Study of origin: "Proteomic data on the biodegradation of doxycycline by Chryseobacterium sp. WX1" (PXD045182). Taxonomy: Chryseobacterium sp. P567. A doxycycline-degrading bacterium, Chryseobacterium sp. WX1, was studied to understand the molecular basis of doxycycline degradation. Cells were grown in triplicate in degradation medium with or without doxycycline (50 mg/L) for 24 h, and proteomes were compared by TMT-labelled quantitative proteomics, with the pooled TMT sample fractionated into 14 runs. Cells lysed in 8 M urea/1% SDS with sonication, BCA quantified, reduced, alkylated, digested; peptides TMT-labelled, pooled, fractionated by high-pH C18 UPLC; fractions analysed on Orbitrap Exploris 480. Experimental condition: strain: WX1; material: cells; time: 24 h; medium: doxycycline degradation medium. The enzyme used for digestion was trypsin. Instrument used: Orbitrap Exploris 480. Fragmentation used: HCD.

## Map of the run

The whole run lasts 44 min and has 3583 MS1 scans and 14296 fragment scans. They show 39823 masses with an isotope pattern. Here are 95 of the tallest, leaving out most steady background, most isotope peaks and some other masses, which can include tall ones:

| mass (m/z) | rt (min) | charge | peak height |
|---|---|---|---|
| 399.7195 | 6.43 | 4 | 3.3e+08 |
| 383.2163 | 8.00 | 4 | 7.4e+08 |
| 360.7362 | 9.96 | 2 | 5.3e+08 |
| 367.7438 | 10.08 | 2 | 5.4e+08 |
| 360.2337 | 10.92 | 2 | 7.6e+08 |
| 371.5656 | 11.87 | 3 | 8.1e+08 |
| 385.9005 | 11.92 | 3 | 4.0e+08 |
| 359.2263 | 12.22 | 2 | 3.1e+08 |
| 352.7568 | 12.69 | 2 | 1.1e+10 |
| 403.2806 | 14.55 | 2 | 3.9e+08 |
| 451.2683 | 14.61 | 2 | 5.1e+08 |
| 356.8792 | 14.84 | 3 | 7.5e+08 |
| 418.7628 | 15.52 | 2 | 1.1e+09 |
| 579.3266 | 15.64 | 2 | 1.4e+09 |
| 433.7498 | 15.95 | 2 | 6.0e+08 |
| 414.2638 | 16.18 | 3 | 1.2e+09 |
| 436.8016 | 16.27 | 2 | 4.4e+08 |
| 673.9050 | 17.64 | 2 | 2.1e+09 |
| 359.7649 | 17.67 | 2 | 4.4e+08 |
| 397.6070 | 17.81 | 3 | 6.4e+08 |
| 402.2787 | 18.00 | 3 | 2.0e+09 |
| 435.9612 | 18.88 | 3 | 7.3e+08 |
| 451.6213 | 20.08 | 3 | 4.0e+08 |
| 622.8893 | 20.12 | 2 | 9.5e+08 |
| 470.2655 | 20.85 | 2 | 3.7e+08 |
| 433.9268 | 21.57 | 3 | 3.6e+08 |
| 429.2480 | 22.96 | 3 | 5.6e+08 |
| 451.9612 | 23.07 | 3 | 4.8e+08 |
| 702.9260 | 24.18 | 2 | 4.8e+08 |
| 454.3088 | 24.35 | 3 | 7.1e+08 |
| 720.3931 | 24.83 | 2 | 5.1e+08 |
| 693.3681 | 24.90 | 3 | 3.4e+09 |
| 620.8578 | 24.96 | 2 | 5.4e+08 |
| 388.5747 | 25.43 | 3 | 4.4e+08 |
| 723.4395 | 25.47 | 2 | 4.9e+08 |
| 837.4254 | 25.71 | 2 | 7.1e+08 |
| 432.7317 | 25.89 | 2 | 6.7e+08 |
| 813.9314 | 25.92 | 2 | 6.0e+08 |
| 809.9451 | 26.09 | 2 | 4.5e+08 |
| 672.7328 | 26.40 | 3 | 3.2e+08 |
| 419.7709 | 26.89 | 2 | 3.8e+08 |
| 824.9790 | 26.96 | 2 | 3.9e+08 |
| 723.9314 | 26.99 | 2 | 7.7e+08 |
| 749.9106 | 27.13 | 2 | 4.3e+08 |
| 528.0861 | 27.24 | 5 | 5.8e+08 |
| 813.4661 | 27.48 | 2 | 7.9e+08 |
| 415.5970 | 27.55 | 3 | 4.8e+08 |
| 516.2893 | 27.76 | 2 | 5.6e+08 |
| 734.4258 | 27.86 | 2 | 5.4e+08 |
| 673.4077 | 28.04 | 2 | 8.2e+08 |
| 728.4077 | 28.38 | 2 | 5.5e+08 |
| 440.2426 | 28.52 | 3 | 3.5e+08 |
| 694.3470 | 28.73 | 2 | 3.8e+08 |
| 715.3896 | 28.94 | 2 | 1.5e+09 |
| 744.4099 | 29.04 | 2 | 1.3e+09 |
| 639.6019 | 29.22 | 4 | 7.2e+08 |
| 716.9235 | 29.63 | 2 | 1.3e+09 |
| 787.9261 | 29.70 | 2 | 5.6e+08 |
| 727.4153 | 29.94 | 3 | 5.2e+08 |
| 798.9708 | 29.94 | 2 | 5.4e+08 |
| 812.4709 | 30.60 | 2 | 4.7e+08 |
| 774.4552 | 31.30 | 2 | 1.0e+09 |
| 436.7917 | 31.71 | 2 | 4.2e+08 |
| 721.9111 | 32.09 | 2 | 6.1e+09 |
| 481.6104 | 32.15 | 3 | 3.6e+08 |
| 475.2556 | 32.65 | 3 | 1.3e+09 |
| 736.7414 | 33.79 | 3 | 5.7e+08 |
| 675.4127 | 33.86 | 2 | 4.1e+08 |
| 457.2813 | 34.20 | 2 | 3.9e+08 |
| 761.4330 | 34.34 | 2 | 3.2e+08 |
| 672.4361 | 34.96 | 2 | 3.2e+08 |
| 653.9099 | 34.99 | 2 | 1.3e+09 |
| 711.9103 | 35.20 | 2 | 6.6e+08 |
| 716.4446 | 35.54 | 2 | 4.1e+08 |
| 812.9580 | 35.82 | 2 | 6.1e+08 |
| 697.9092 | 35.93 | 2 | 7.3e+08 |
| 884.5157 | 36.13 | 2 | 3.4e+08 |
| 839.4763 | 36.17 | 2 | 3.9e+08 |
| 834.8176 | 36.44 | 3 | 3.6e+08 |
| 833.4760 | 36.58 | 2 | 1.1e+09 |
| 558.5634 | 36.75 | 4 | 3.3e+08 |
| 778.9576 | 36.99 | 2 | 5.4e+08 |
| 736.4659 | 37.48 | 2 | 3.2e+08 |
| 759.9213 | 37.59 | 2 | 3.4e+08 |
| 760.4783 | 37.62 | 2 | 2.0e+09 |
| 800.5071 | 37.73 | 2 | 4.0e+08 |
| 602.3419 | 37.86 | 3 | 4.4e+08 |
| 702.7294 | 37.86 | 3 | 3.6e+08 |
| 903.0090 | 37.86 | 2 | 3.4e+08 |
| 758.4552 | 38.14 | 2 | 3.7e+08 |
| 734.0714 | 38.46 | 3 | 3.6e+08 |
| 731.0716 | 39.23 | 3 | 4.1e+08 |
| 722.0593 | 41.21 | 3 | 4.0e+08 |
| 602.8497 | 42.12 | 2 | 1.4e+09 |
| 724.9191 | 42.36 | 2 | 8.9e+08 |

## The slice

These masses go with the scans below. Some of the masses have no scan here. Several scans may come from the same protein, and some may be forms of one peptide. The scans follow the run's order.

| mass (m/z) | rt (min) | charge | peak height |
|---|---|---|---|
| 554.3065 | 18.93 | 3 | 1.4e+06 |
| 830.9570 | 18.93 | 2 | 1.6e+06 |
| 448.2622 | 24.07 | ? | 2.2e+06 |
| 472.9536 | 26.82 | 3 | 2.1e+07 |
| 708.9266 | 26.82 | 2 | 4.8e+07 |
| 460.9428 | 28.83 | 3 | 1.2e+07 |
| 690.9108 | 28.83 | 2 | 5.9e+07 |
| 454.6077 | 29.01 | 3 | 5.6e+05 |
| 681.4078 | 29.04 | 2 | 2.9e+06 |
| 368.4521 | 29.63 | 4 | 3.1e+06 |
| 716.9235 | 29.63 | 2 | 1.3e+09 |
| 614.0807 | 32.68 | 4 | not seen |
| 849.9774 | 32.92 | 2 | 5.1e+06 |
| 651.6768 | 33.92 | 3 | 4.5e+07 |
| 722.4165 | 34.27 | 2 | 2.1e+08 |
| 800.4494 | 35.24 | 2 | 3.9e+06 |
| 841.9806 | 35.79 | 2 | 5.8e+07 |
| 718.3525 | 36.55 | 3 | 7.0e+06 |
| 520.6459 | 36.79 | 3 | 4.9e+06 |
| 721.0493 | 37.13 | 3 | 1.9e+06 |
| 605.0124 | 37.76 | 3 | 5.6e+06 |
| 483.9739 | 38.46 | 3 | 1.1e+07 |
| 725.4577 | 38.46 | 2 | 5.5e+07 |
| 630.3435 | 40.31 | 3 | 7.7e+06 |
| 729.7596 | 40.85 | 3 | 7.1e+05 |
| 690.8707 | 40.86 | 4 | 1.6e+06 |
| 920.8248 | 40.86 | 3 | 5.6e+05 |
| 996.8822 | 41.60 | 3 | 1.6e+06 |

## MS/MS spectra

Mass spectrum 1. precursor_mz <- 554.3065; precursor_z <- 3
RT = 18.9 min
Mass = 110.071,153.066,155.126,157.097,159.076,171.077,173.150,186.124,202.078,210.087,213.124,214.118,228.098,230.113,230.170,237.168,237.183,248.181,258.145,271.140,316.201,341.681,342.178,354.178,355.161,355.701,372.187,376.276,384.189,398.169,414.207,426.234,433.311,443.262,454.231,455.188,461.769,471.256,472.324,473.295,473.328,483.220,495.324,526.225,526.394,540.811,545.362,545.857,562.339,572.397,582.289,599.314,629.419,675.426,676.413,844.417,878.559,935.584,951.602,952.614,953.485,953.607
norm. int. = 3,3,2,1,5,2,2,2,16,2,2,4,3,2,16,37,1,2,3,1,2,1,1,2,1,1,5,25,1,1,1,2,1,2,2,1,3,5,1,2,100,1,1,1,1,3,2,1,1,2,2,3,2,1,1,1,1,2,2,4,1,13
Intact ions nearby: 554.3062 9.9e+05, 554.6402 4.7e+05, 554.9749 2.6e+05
Peaks accounted for: 376.276 is y1 +K[+229.1629], 473.328 is y2 +P, 237.168 is y2²⁺, 572.397 is y3 +V, 629.419 is y4 +G, 159.076 is b2 +TG, 258.145 is b3 +V, 372.187 is b4 +N, 471.256 is b5 +V, 599.314 is b6 +Q, 844.417 is b9 +TSG, 354.178 is b4-H2O, 355.161 is b4-NH3, 454.231 is b5-NH3, 582.289 is b6-NH3, 443.262 is a5, 157.097 is internal GV, 186.124 is internal VN-CO, 214.118 is internal VN, 230.113 is internal QT, 271.140 is internal GVN, 342.178 is internal NVQ, 230.170 is tag ion
Call: TGVNVQTSGSTGVPK[+229.1629] (confident, 99%)

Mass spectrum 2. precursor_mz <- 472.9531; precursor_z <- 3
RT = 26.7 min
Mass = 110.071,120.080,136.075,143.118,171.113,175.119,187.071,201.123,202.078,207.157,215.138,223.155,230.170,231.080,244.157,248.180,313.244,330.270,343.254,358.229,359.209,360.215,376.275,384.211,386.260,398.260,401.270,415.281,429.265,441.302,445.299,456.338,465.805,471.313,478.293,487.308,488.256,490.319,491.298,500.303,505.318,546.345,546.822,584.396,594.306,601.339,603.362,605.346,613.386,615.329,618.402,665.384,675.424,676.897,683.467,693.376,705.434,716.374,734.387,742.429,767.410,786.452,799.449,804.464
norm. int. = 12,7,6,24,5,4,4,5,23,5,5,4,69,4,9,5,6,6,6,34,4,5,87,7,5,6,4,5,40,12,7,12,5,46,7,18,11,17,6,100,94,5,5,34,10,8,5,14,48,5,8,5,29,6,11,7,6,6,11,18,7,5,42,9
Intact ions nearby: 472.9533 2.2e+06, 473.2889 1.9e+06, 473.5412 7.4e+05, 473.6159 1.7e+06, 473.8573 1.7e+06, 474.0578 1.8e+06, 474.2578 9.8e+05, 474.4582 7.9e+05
Peaks accounted for: 376.275 is y1 +K[+229.1629], 505.318 is y2 +E, 618.402 is y3 +I, 675.424 is y4 +G, 804.464 is y5 +E, 358.229 is b1 +[+229.1629]-Q, 429.265 is b2 +A, 500.303 is b3 +A, 613.386 is b4 +I, 742.429 is b5 +E, 799.449 is b6 +G, 487.308 is y2-H2O, 244.157 is y2-H2O²⁺, 786.452 is y5-H2O, 401.270 is a2, 143.118 is internal GI-CO, 171.113 is internal GI, 187.071 is internal EG, 230.170 is tag ion
Call: [+229.1629]-QAAIEGIEK[+229.1629] (confident, 99%)

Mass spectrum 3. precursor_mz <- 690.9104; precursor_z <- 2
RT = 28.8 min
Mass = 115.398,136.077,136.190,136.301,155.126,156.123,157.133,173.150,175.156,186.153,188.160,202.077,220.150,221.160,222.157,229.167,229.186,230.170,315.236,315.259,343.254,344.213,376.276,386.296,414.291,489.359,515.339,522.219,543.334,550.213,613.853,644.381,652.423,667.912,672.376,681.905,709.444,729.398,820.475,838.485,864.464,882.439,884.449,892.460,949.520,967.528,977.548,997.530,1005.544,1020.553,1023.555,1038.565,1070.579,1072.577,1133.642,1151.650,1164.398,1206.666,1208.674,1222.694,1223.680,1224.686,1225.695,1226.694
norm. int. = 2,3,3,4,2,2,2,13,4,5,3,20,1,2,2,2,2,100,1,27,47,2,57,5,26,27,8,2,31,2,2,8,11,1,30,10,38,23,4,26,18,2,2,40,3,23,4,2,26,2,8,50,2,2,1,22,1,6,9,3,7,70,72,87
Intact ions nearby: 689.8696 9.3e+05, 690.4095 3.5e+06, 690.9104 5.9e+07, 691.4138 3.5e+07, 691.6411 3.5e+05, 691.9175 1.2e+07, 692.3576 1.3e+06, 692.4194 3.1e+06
Peaks accounted for: 376.276 is y1 +K[+229.1629], 489.359 is y2 +I, 652.423 is y3 +Y, 709.444 is y4 +G, 838.485 is y5 +E, 967.528 is y6 +E, 1038.565 is y7 +A, 343.254 is b1 +[+229.1629]-L, 414.291 is b2 +A, 543.334 is b3 +E, 672.376 is b4 +E, 729.398 is b5 +G, 892.460 is b6 +Y, 1005.544 is b7 +I, 820.475 is y5-H2O, 949.520 is y6-H2O, 1020.553 is y7-H2O, 315.259 is a1, 386.296 is a2, 515.339 is a3, 644.381 is a4, 864.464 is a6, 977.548 is a7, 681.905 is precursor-H2O²⁺, 136.077 is imm. Y, 230.170 is tag ion
Call: [+229.1629]-LAEEGYIK[+229.1629] (confident, 99%)

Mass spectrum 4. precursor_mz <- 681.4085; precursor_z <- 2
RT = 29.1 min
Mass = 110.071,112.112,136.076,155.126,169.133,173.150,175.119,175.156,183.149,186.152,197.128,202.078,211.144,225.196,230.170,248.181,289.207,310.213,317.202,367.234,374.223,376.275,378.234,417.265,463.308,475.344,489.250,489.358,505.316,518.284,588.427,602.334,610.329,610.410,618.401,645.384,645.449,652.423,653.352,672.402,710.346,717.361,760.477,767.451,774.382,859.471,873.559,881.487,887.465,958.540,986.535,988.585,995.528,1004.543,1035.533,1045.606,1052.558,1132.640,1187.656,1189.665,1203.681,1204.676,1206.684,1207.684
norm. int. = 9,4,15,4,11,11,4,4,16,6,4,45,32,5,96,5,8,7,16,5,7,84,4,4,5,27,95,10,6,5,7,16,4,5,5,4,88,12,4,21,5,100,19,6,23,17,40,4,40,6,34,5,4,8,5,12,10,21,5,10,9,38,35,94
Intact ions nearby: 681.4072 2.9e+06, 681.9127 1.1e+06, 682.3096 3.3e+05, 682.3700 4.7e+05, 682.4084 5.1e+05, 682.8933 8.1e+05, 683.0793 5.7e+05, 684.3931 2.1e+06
Peaks accounted for: 376.275 is y1 +K[+229.1629], 475.344 is y2 +V, 588.427 is y3 +L, 645.449 is y4 +G, 760.477 is y5 +D, 873.559 is y6 +I, 988.585 is y7 +D, 1045.606 is y8 +G, 317.202 is b1 +[+229.1629]-S, 374.223 is b2 +G, 489.250 is b3 +D, 602.334 is b4 +I, 717.361 is b5 +D, 774.382 is b6 +G, 887.465 is b7 +L, 986.535 is b8 +V, 289.207 is a1, 859.471 is a7, 958.540 is a8, 672.402 is precursor-H2O²⁺, 230.170 is tag ion
Call: [+229.1629]-SGDIDGLVK[+229.1629] (confident, 99%)

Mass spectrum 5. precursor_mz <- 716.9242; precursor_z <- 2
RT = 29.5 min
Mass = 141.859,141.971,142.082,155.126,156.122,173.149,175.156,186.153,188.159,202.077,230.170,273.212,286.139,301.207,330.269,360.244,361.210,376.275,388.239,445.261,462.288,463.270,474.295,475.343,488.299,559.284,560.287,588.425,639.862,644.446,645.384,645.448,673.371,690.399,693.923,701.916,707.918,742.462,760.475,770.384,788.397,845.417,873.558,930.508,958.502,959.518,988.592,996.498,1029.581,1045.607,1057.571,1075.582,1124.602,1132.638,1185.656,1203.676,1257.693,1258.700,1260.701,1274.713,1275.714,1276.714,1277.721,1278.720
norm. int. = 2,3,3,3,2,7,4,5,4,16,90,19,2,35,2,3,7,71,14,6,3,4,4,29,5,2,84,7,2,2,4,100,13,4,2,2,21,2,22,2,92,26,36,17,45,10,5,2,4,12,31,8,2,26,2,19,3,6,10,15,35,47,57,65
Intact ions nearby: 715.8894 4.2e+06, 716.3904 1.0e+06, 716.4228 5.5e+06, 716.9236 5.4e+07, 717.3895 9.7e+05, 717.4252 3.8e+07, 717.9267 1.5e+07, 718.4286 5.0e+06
Relative to scan 4, this peptide measures about 71.03 Da heavier. The peaks in common include scan 4's y1, y2, y3, y4, y5, y6, y7 and y8. Moved by the same mass: that scan's b1 to 388.239 (b2 here), b2 to 445.261 (b3 here), b3 to 560.287 (b4 here), b4 to 673.371 (b5 here), b5 to 788.397 (b6 here).
Peaks accounted for: 376.275 is y1 +K[+229.1629], 475.343 is y2 +V, 588.425 is y3 +L, 645.448 is y4 +G, 760.475 is y5 +D, 873.558 is y6 +I, 988.592 is y7 +D, 1045.607 is y8 +G, 1132.638 is y9 +S, 301.207 is b1 +[+229.1629]-A, 388.239 is b2 +S, 445.261 is b3 +G, 560.287 is b4 +D, 673.371 is b5 +I, 788.397 is b6 +D, 845.417 is b7 +G, 958.502 is b8 +L, 1057.571 is b9 +V, 742.462 is y5-H2O, 770.384 is b6-H2O, 273.212 is a1, 360.244 is a2, 930.508 is a8, 1029.581 is a9, 707.918 is precursor-H2O²⁺, 286.139 is internal GDI, 230.170 is tag ion
Call: [+229.1629]-ASGDIDGLVK[+229.1629] (confident, 99%)

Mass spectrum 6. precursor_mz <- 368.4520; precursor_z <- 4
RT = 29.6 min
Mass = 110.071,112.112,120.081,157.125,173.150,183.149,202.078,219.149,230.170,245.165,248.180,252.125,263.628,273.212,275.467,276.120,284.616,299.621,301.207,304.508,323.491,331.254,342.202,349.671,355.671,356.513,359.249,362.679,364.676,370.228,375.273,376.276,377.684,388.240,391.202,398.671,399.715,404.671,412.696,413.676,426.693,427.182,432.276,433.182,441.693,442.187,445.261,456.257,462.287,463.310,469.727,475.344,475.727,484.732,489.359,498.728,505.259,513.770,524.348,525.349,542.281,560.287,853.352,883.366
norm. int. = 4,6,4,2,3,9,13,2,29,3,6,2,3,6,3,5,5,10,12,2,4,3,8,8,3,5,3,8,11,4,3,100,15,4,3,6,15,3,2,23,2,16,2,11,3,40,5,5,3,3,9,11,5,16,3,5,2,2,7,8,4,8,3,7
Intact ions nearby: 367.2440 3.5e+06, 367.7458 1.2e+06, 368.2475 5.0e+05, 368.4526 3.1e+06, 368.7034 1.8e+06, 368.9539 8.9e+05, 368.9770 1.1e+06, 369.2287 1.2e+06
Against scan 5, the neutral mass is about 37.95 Da heavier. The peaks in common include that scan's b1, b2, b3, b4, y1 and y2. Shifted by that mass: that scan's b7 to 883.366.
Peaks accounted for: 376.276 is y1 +K[+229.1629], 475.344 is y2 +V, 399.715 is y5²⁺ +D[+37.9469]GL, 456.257 is y6²⁺ +I, 513.770 is y7²⁺ +D, 542.281 is y8²⁺ +G, 301.207 is b1 +[+229.1629]-A, 388.240 is b2 +S, 445.261 is b3 +G, 560.287 is b4 +D, 883.366 is b7 +ID[+37.9469]G, 359.249 is y1-NH3, 391.202 is y5-NH3²⁺, 505.259 is y7-NH3²⁺, 370.228 is b2-H2O, 273.212 is a1, 230.170 is tag ion
Call: [+229.1629]-ASGDIDGLVK[+229.1629] + a calcium ion in place of two protons (+37.947 Da) (site open) (probable, 90%)

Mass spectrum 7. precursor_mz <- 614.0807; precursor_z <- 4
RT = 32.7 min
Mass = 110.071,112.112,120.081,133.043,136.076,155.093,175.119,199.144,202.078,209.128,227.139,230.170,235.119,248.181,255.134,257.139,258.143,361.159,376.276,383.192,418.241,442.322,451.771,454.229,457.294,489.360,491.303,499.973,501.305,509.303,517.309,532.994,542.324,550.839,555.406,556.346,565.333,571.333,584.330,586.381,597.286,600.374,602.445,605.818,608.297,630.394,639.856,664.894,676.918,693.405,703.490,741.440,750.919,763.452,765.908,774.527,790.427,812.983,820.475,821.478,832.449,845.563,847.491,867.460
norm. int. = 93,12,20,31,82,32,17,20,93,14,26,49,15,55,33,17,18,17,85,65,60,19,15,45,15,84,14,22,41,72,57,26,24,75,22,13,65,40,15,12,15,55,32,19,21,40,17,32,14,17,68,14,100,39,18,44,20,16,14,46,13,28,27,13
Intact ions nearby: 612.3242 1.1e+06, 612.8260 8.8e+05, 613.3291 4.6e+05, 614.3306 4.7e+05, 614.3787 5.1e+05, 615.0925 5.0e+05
Peaks accounted for: 175.119 is y1 +R, 418.241 is y4 +SVG, 517.309 is y5 +V, 630.394 is y6 +L, 790.427 is y7 +C[+57.0215], 451.771 is b4²⁺, 501.305 is b5²⁺ +V, 550.839 is b6²⁺ +V, 600.374 is b7²⁺ +V, 664.894 is b8²⁺ +E, 693.405 is b9²⁺ +G, 750.919 is b10²⁺ +D, 832.449 is b11²⁺ +Y, 542.324 is b6-NH3²⁺, 133.043 is imm. C(cam), 136.076 is imm. Y, 230.170 is tag ion
Call: [+229.1629]-K[+229.1629]GEEVVVEGDYC[+57.0215]LVSVGR (confident, 98%)

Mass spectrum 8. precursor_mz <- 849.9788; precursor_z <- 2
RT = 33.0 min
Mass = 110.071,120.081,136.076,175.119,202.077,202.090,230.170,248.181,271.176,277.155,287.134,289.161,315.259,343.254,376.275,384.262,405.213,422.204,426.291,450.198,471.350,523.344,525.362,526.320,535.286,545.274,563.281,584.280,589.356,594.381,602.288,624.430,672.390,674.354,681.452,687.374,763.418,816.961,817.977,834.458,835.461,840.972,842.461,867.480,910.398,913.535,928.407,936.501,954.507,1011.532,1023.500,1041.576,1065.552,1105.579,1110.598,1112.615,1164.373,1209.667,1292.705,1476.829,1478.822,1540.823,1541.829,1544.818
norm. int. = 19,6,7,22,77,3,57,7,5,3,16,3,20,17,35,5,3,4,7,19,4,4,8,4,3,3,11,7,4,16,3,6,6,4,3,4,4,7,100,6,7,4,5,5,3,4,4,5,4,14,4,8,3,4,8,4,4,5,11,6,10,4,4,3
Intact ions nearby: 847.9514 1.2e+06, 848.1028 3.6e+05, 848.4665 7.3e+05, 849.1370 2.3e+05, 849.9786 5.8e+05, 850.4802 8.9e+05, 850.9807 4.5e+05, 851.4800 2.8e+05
Peaks accounted for: 376.275 is y1 +K[+229.1629], 523.344 is y2 +F, 594.381 is y3 +A, 867.480 is y6 +GTD, 954.507 is y7 +S, 1011.532 is y8 +G, 1110.598 is y9 +V, 1209.667 is y10 +V, 343.254 is b1 +[+229.1629]-I, 589.356 is b3 +M[+15.9949]V, 1105.579 is b9, 936.501 is y7-H2O, 1292.705 is y11-CH4SO, 426.291 is b2-CH4SO, 525.362 is b3-CH4SO, 624.430 is b4-CH4SO, 681.452 is b5-CH4SO, 1041.576 is b9-CH4SO, 1112.615 is b10-CH4SO, 315.259 is a1, 817.977 is precursor-CH4SO²⁺, 840.972 is precursor-H2O²⁺, 120.081 is imm. F, 230.170 is tag ion
Call: [+229.1629]-IM[+15.9949]VVGSGTDAFK[+229.1629] (confident, 99%)

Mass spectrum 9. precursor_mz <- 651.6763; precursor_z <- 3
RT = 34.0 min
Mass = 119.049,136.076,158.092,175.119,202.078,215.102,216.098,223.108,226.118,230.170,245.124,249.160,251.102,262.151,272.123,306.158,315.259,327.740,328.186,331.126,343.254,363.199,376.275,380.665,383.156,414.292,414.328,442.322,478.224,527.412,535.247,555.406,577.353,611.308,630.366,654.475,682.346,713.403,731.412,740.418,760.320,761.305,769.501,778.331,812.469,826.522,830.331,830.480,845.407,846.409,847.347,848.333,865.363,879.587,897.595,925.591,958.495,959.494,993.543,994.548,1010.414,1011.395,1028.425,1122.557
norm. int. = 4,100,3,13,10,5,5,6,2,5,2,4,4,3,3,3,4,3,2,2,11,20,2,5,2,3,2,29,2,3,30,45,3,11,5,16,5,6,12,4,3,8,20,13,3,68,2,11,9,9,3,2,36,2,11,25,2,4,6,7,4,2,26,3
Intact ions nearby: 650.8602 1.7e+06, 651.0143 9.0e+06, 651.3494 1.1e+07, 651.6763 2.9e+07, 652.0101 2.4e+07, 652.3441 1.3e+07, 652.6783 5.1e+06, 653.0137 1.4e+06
Peaks accounted for: 175.119 is y1 +R, 262.151 is y2 +S, 363.199 is y3 +T, 478.224 is y4 +D, 535.247 is y5 +G, 778.331 is y7 +QD, 865.363 is y8 +S, 1028.425 is y9 +Y, 343.254 is b1 +[+229.1629]-L, 442.322 is b2 +V, 555.406 is b3 +I, 654.475 is b4 +V, 769.501 is b5 +D, 826.522 is b6 +G, 925.591 is b7 +V, 158.092 is y1-NH3, 245.124 is y2-NH3, 760.320 is y7-H2O, 761.305 is y7-NH3, 380.665 is y7-H2O²⁺, 847.347 is y8-H2O, 848.333 is y8-NH3, 1010.414 is y9-H2O, 1011.395 is y9-NH3, 315.259 is a1, 414.328 is a2, 527.412 is a3, 897.595 is a7, 215.102 is internal VD, 216.098 is internal SQ, 223.108 is internal YS-CO, 251.102 is internal YS, 272.123 is internal VDG, 328.186 is internal IVD, 331.126 is internal SQD, 136.076 is imm. Y, 230.170 is tag ion
Call: [+229.1629]-LVIVDGVYSQDGDTSR (confident, 99%)

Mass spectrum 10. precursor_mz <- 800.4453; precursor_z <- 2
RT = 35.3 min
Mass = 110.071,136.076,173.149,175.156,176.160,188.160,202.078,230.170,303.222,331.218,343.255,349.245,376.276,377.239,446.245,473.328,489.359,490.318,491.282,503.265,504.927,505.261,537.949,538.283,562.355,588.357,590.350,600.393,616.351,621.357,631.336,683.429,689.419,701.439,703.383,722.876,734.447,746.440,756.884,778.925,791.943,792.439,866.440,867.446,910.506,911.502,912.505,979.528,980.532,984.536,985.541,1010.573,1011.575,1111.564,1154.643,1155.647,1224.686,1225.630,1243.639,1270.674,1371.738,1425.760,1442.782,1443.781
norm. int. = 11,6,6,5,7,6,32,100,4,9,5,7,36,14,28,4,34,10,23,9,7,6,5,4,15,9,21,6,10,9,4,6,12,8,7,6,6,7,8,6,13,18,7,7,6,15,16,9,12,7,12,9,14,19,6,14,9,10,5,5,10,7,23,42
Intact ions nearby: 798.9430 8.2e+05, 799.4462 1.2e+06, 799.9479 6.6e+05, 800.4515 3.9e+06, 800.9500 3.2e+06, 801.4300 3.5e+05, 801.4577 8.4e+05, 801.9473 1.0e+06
Peaks accounted for: 376.276 is y1 +K[+229.1629], 490.318 is y2 +N, 621.357 is y3 +M, 734.447 is y4 +L, 984.536 is y6 +SY, 1154.643 is y8 +GI, 331.218 is b1 +[+229.1629]-T, 446.245 is b2 +D, 503.265 is b3 +G, 616.351 is b4 +I, 703.383 is b5 +S, 866.440 is b6 +Y, 979.528 is b7 +L, 303.222 is a1, 588.357 is a4, 136.076 is imm. Y, 230.170 is tag ion, 867.446 is b6 13C
Call: [+229.1629]-TDGISYLMNK[+229.1629] (confident, 99%)

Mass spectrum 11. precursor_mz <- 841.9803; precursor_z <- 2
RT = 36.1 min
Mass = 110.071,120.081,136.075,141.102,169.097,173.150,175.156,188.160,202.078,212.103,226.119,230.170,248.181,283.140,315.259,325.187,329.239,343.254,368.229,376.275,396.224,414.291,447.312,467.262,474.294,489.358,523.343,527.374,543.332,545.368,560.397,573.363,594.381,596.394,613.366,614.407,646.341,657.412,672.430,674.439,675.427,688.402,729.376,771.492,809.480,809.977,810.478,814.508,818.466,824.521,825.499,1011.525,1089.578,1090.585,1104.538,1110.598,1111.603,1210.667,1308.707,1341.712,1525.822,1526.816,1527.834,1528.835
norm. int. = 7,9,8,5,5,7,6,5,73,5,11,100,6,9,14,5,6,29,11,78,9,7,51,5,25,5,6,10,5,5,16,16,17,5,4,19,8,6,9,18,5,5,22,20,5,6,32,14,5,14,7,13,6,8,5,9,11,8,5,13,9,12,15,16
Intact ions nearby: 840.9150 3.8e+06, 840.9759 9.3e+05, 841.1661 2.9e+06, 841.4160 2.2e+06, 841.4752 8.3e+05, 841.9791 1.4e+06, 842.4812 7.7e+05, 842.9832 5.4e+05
Relative to scan 8, the neutral mass is about 16.00 Da lighter. Shared peaks include scan 8's b1, y1, y2, y3, y8 and y9. Shifted by that mass: scan 8's b3 to 573.363, b9 to 1089.578.
Peaks accounted for: 376.275 is y1 +K[+229.1629], 523.343 is y2 +F, 594.381 is y3 +A, 1011.525 is y8, 1110.598 is y9 +V, 343.254 is b1 +[+229.1629]-I, 474.294 is b2 +M, 573.363 is b3 +V, 672.430 is b4 +V, 1089.578 is b9, 315.259 is a1, 545.368 is a3, 120.081 is imm. F, 230.170 is tag ion, 1090.585 is b9 13C, 1111.603 is y9 13C
Call: [+229.1629]-IMVVGSGTDAFK[+229.1629] (confident, 99%)

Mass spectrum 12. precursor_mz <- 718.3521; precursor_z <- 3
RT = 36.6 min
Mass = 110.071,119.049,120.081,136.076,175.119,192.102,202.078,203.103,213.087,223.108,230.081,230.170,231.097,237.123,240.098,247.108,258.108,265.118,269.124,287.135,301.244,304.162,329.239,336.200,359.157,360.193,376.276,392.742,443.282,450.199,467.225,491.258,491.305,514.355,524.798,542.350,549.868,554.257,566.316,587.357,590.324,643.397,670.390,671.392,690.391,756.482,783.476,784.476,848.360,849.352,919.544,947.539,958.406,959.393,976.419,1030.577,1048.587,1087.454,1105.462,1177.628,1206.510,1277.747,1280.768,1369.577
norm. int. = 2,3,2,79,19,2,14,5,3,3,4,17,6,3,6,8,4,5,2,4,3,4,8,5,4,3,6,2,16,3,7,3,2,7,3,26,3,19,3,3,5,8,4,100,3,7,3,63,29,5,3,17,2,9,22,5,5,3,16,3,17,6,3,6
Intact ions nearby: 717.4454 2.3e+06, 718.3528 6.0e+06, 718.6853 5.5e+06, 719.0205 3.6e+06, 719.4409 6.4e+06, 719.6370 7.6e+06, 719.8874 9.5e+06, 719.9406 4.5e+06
Peaks accounted for: 175.119 is y1 +R, 304.162 is y2 +E, 467.225 is y3 +Y, 554.257 is y4 +S, 848.360 is y6 +MY, 976.419 is y7 +Q, 1105.462 is y8 +E, 1206.510 is y9 +T, 1369.577 is y10 +Y, 329.239 is b1 +[+229.1629]-V, 443.282 is b2 +N, 542.350 is b3 +V, 671.392 is b4 +E, 784.476 is b5 +I, 947.539 is b6 +Y, 1048.587 is b7 +T, 1177.628 is b8 +E, 287.135 is y2-NH3, 450.199 is y3-NH3, 958.406 is y7-H2O, 959.393 is y7-NH3, 1087.454 is y8-H2O, 1030.577 is b7-H2O, 301.244 is a1, 514.355 is a3, 643.397 is a4, 756.482 is a5, 919.544 is a6, 203.103 is internal TE-CO, 213.087 is internal TE-H2O, 231.097 is internal TE, 237.123 is internal YT-CO, 240.098 is internal EQ-H2O, 247.108 is internal YT-H2O, 258.108 is internal EQ, 265.118 is internal YT, 359.157 is internal TEQ, 136.076 is imm. Y, 230.170 is tag ion
Call: [+229.1629]-VNVEIYTEQMYSYER (confident, 99%)

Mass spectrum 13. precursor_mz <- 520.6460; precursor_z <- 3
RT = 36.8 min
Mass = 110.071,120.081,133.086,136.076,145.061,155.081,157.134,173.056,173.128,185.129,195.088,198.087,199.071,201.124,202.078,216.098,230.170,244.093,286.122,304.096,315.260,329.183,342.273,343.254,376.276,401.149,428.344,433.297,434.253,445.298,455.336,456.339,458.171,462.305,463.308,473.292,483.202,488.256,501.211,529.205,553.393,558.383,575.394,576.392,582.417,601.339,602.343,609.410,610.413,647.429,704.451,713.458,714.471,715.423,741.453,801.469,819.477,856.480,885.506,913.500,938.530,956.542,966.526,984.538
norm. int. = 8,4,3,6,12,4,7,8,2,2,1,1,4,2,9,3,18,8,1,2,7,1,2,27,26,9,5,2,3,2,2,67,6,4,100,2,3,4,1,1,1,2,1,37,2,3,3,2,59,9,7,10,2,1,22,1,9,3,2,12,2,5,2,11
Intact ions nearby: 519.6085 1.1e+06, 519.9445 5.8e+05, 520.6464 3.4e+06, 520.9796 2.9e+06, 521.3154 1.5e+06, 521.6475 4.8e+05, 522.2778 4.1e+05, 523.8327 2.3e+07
Peaks accounted for: 376.276 is y1 +K[+229.1629], 463.308 is y2 +S, 576.392 is y3 +L, 647.429 is y4 +A, 704.451 is y5 +G, 819.477 is y6 +D, 343.254 is b1 +[+229.1629]-I, 456.339 is b2 +I, 553.393 is b3 +P, 610.413 is b4 +G, 741.453 is b5 +M, 856.480 is b6 +D, 913.500 is b7 +G, 984.538 is b8 +A, 445.298 is y2-H2O, 558.383 is y3-H2O, 801.469 is y6-H2O, 966.526 is b8-H2O, 315.260 is a1, 428.344 is a2, 582.417 is a4, 713.458 is a5, 885.506 is a7, 956.542 is a8, 145.061 is internal DG-CO, 155.081 is internal PG, 157.134 is internal AL-CO, 173.056 is internal DG, 173.128 is internal LS-CO, 185.129 is internal AL, 201.124 is internal LS, 244.093 is internal DGA, 286.122 is internal PGM, 304.096 is internal GMD, 329.183 is internal GALS, 401.149 is internal PGMD, 458.171 is internal PGMDG, 529.205 is internal PGMDGA, 230.170 is tag ion
Call: [+229.1629]-IIPGMDGALSK[+229.1629] (confident, 99%)

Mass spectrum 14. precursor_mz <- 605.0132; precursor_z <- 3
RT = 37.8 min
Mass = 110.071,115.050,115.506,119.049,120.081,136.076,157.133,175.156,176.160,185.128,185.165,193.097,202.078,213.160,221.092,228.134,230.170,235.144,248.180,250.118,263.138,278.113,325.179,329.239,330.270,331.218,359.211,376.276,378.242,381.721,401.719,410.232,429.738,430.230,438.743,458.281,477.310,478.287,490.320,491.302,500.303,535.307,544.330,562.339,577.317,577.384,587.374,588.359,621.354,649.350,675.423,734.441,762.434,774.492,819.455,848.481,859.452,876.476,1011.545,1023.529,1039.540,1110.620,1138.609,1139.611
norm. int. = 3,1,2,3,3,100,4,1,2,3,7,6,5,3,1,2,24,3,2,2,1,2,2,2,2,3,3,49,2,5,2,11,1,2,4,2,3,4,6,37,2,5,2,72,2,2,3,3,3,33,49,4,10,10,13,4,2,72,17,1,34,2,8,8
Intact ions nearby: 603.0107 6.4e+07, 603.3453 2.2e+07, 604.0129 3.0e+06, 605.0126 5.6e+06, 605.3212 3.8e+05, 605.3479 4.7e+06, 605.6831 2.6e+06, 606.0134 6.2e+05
Peaks accounted for: 376.276 is y1 +K[+229.1629], 491.302 is y2 +D, 562.339 is y3 +A, 675.423 is y4 +I, 774.492 is y5 +V, 331.218 is b1 +[+229.1629]-T, 478.287 is b2 +F, 535.307 is b3 +G, 649.350 is b4 +N, 762.434 is b5 +L, 819.455 is b6 +G, 876.476 is b7 +G, 1039.540 is b8 +Y, 1138.609 is b9 +V, 544.330 is y3-H2O, 859.452 is b7-NH3, 621.354 is a4, 734.441 is a5, 848.481 is a7, 1011.545 is a8, 1110.620 is a9, 115.050 is internal GG, 157.133 is internal IA-CO, 185.128 is internal IA, 185.165 is internal VI-CO, 193.097 is internal GY-CO, 213.160 is internal VI, 221.092 is internal GY, 228.134 is internal NL, 235.144 is internal YV-CO, 263.138 is internal YV, 278.113 is internal GGY, 120.081 is imm. F, 136.076 is imm. Y, 230.170 is tag ion, 1139.611 is b9 13C
Call: [+229.1629]-TFGNLGGYVIADK[+229.1629] (confident, 99%)

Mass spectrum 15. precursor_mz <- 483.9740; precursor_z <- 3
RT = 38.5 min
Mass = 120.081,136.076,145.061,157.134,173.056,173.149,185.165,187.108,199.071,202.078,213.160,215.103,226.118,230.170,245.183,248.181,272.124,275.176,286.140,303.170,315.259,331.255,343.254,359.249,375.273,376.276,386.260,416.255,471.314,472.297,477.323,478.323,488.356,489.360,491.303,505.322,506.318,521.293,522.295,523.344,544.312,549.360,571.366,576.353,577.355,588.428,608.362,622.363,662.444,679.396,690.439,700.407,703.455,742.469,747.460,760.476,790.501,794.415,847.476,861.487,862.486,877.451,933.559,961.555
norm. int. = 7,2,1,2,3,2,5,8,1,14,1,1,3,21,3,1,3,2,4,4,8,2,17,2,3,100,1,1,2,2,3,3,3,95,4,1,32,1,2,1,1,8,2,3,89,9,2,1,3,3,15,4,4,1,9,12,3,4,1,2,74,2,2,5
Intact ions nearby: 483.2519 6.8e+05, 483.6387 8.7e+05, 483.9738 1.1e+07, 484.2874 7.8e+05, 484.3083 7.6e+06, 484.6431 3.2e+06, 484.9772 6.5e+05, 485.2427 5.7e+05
Peaks accounted for: 376.276 is y1 +K[+229.1629], 489.360 is y2 +I, 245.183 is y2²⁺, 588.428 is y3 +V, 703.455 is y4 +D, 760.476 is y5 +G, 343.254 is b1 +[+229.1629]-I, 506.318 is b2 +Y, 577.355 is b3 +A, 690.439 is b4 +I, 747.460 is b5 +G, 862.486 is b6 +D, 961.555 is b7 +V, 359.249 is y1-NH3, 742.469 is y5-H2O, 315.259 is a1, 478.323 is a2, 549.360 is a3, 662.444 is a4, 933.559 is a7, 145.061 is internal GD-CO, 173.056 is internal GD, 185.165 is internal VI-CO, 187.108 is internal DV-CO, 213.160 is internal VI, 215.103 is internal DV, 272.124 is internal GDV, 286.140 is internal IGD, 136.076 is imm. Y, 230.170 is tag ion
Call: [+229.1629]-IYAIGDVIK[+229.1629] (confident, 99%)

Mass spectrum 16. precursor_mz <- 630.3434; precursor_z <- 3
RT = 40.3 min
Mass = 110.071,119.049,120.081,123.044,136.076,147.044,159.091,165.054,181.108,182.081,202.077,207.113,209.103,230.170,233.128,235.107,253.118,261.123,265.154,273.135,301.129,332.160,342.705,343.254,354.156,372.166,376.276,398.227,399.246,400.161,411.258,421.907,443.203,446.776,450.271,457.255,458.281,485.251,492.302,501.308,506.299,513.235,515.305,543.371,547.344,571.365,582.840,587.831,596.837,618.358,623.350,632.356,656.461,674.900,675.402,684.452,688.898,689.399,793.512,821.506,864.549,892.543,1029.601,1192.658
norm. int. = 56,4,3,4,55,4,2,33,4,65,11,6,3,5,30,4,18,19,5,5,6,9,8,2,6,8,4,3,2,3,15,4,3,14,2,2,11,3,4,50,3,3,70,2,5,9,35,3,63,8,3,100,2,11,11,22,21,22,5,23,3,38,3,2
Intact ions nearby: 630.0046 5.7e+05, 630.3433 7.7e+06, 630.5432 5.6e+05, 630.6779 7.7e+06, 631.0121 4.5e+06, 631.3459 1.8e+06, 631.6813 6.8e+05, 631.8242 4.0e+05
Peaks accounted for: 182.081 is y1 +Y, 253.118 is y2 +A, 513.235 is y4 +PY, 343.254 is b1 +[+229.1629]-L, 458.281 is b2 +D, 571.365 is b3 +L, 684.452 is b4 +L, 821.506 is b5 +H, 411.258 is b5²⁺, 892.543 is b6 +A, 446.776 is b6²⁺, 1029.601 is b7 +H, 515.305 is b7²⁺, 1192.658 is b8 +Y, 596.837 is b8²⁺, 632.356 is b9²⁺ +A, 688.898 is b10²⁺ +I, 235.107 is y2-H2O, 506.299 is b7-H2O²⁺, 587.831 is b8-H2O²⁺, 623.350 is b9-H2O²⁺, 543.371 is a3, 793.512 is a5, 864.549 is a6, 181.108 is internal HA-CO, 209.103 is internal HA, 233.128 is internal PY-CO, 261.123 is internal PY, 273.135 is internal HY-CO, 301.129 is internal HY, 332.160 is internal PYA, 372.166 is internal AHY, 443.203 is internal AHYA, 485.251 is internal HYAI, 110.071 is imm. H, 136.076 is imm. Y, 230.170 is tag ion, 689.399 is b10²⁺ 13C
Call: [+229.1629]-LDLLHAHYAIPYAY (confident, 99%)

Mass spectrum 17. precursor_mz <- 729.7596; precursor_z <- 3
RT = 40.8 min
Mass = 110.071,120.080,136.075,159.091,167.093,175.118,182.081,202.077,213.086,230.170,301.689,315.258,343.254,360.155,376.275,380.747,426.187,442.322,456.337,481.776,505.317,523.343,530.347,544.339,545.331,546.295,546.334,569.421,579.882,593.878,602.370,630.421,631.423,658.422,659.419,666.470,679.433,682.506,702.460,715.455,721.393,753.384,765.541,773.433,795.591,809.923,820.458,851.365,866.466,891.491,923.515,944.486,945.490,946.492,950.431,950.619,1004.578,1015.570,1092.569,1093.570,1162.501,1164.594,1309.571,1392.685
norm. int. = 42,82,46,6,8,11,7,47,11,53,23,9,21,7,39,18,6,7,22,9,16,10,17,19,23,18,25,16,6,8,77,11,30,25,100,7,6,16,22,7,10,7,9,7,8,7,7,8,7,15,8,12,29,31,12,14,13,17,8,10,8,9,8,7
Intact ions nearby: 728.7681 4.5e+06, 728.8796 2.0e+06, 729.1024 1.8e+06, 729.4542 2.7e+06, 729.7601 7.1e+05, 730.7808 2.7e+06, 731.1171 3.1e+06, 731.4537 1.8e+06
Peaks accounted for: 175.118 is y1 +R, 380.747 is y4²⁺ +EVK[+229.1629], 481.776 is y6²⁺ +SD, 546.295 is y7²⁺ +E, 1392.685 is y10 +EGN[+0.9840], 753.384 is y11²⁺ +I, 809.923 is y12²⁺ +I, 866.466 is y13²⁺ +L, 343.254 is b1 +[+229.1629]-L, 456.337 is b2 +I, 569.421 is b3 +L, 682.506 is b4 +I, 795.591 is b5 +I, 315.258 is a1, 230.170 is tag ion
Call: [+229.1629]-LILIIEGN[+0.9840]ESDEVK[+229.1629]R (likely, 80%)

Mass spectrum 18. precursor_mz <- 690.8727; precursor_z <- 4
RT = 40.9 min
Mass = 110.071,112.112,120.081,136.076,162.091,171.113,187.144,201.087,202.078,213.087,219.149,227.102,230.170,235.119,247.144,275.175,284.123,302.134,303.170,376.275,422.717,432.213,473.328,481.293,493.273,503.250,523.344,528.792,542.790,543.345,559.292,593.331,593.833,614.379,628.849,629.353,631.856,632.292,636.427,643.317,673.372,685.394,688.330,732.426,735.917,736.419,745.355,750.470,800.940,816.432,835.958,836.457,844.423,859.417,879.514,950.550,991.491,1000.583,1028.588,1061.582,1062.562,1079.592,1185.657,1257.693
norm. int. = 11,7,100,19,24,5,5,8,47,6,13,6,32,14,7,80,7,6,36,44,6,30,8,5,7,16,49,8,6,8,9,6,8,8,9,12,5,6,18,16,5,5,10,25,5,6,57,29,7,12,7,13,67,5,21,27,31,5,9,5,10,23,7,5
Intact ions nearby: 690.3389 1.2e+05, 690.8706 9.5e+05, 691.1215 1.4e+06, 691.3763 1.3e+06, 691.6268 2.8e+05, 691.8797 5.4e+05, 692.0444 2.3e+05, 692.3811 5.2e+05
Peaks accounted for: 643.317 is y5, 1000.583 is y6 +K[+229.1629], 1185.657 is y8 +GQ, 593.331 is y8²⁺, 628.849 is y9²⁺ +A, 685.394 is y10²⁺ +L, 735.917 is y11²⁺ +T, 835.958 is y13²⁺ +AE, 559.292 is b3 +[+229.1629]-AEE, 688.330 is b4 +E, 745.355 is b5 +G, 844.423 is b6 +V, 991.491 is b7 +F, 816.432 is a6, 284.123 is internal AET-H2O, 302.134 is internal AET, 543.345 is internal GQK[+229.1629], 614.379 is internal AGQK[+229.1629], 110.071 is imm. H, 120.081 is imm. F, 136.076 is imm. Y, 230.170 is tag ion, 593.833 is y8²⁺ 13C, 629.353 is y9²⁺ 13C, 736.419 is y11²⁺ 13C, 836.457 is y13²⁺ 13C
Call: [+229.1629]-AEEEGVFVAETLAGQK[+229.1629]PHINY (confident, 99%)

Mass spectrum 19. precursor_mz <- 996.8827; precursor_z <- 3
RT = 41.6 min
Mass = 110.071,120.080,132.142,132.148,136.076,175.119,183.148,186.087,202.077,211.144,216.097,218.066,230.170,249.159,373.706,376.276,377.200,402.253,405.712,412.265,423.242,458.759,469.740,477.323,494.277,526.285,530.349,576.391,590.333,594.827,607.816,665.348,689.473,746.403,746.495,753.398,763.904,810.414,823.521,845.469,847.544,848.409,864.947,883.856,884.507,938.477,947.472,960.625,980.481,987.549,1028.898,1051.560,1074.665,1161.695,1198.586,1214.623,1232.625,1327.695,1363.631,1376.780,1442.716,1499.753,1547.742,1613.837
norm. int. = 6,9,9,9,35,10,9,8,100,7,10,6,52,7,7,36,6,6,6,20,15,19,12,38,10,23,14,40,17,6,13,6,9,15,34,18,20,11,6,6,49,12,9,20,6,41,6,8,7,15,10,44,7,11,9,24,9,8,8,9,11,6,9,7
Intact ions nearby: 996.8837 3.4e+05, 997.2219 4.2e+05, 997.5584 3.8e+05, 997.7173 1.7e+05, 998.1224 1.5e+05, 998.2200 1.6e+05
Peaks accounted for: 376.276 is y1 +K[+229.1629], 477.323 is y2 +T, 576.391 is y3 +V, 689.473 is y4 +I, 746.495 is y5 +G, 847.544 is y6 +T, 960.625 is y7 +I, 1074.665 is y8 +N, 1161.695 is y9 +S, 1376.780 is y11 +SQ, 402.253 is b2 +[+229.1629]-AT, 590.333 is b4 +ST, 753.398 is b5 +Y, 810.414 is b6 +G, 938.477 is b7 +Q, 1051.560 is b8 +L, 1214.623 is b9 +Y, 1327.695 is b10 +I, 1442.716 is b11 +D, 1499.753 is b12 +G, 186.087 is internal GQ, 216.097 is internal SQ, 136.076 is imm. Y, 230.170 is tag ion
Call: [+229.1629]-ATSTYGQLYIDGLSQSNITGIVTK[+229.1629] (confident, 99%)

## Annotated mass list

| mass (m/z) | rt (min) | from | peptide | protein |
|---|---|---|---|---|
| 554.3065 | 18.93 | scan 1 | TGVNVQTSGSTGVPK[+229.1629] | Long-chain fatty acid--CoA ligase (A0A411DKD8) |
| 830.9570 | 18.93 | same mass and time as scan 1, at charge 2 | TGVNVQTSGSTGVPK[+229.1629] | Long-chain fatty acid--CoA ligase (A0A411DKD8) |
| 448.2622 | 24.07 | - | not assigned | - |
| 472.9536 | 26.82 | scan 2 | [+229.1629]-QAAIEGIEK[+229.1629] | Aminotransferase class I/II-fold pyridoxal phosphate-dependent enzyme (A0A411DT26) |
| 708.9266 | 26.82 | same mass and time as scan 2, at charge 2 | [+229.1629]-QAAIEGIEK[+229.1629] | Aminotransferase class I/II-fold pyridoxal phosphate-dependent enzyme (A0A411DT26) |
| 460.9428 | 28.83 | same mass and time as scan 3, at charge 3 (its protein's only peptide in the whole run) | [+229.1629]-LAEEGYIK[+229.1629] | DUF4237 domain-containing protein (A0A411DMU2) (rests on one peptide) |
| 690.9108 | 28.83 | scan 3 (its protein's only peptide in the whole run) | [+229.1629]-LAEEGYIK[+229.1629] | DUF4237 domain-containing protein (A0A411DMU2) (rests on one peptide) |
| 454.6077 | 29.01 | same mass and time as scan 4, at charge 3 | [+229.1629]-SGDIDGLVK[+229.1629] | lpdA |
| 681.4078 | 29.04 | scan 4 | [+229.1629]-SGDIDGLVK[+229.1629] | lpdA |
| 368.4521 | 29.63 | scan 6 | [+229.1629]-ASGDIDGLVK[+229.1629] plus a calcium ion in place of two protons (+37.947 Da), site not determined | lpdA |
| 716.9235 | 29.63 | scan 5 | [+229.1629]-ASGDIDGLVK[+229.1629] | lpdA |
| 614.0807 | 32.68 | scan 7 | [+229.1629]-K[+229.1629]GEEVVVEGDYC[+57.0215]LVSVGR | lpdA |
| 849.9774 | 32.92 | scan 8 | [+229.1629]-IM[+15.9949]VVGSGTDAFK[+229.1629] | T9SS type A sorting domain-containing protein (A0A411DSN7) |
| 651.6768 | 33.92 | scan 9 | [+229.1629]-LVIVDGVYSQDGDTSR | Aminotransferase class I/II-fold pyridoxal phosphate-dependent enzyme (A0A411DT26) |
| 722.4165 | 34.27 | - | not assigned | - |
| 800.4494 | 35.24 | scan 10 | [+229.1629]-TDGISYLMNK[+229.1629] | lpdA |
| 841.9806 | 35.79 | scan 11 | [+229.1629]-IMVVGSGTDAFK[+229.1629] | T9SS type A sorting domain-containing protein (A0A411DSN7) |
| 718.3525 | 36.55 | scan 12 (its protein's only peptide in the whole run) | [+229.1629]-VNVEIYTEQMYSYER | Acyl-CoA thioesterase (A0A411DIX3) (rests on one peptide) |
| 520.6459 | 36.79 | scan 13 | [+229.1629]-IIPGMDGALSK[+229.1629] | lpdA |
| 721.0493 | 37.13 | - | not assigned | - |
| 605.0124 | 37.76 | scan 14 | [+229.1629]-TFGNLGGYVIADK[+229.1629] | Aminotransferase class I/II-fold pyridoxal phosphate-dependent enzyme (A0A411DT26) |
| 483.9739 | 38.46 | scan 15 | [+229.1629]-IYAIGDVIK[+229.1629] | lpdA |
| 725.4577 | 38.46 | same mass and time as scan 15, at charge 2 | [+229.1629]-IYAIGDVIK[+229.1629] | lpdA |
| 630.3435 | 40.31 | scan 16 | [+229.1629]-LDLLHAHYAIPYAY | bshA |
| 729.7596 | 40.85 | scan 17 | [+229.1629]-LILIIEGN[+0.9840]ESDEVK[+229.1629]R (uncertain) | Long-chain fatty acid--CoA ligase (A0A411DKD8), if the peptide is right |
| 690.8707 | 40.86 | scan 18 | [+229.1629]-AEEEGVFVAETLAGQK[+229.1629]PHINY | lpdA |
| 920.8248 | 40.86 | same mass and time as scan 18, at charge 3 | [+229.1629]-AEEEGVFVAETLAGQK[+229.1629]PHINY | lpdA |
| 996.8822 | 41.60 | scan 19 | [+229.1629]-ATSTYGQLYIDGLSQSNITGIVTK[+229.1629] | T9SS type A sorting domain-containing protein (A0A411DSN7) |

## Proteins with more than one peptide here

- Scans 2, 9 and 14: 3 peptides of Aminotransferase class I/II-fold pyridoxal phosphate-dependent enzyme (EU348_21135, A0A411DT26, Chryseobacterium indologenes). These scans cover residues 85-93, 198-213 and 266-278 of its 418 residues.
- Scans 4, 5, 6, 7, 10, 13, 15 and 18: 7 peptides of Dihydrolipoyl dehydrogenase (lpdA, A0A411DQB5, Chryseobacterium indologenes). These scans cover residues 96-105, 209-219, 256-273, 308-316, 324-344 and 389-398 of its 467 residues.
- Scans 8, 11 and 19: 2 peptides of T9SS type A sorting domain-containing protein (EU348_20210, A0A411DSN7, Chryseobacterium indologenes). These scans cover residues 59-70 and 97-120 of its 657 residues.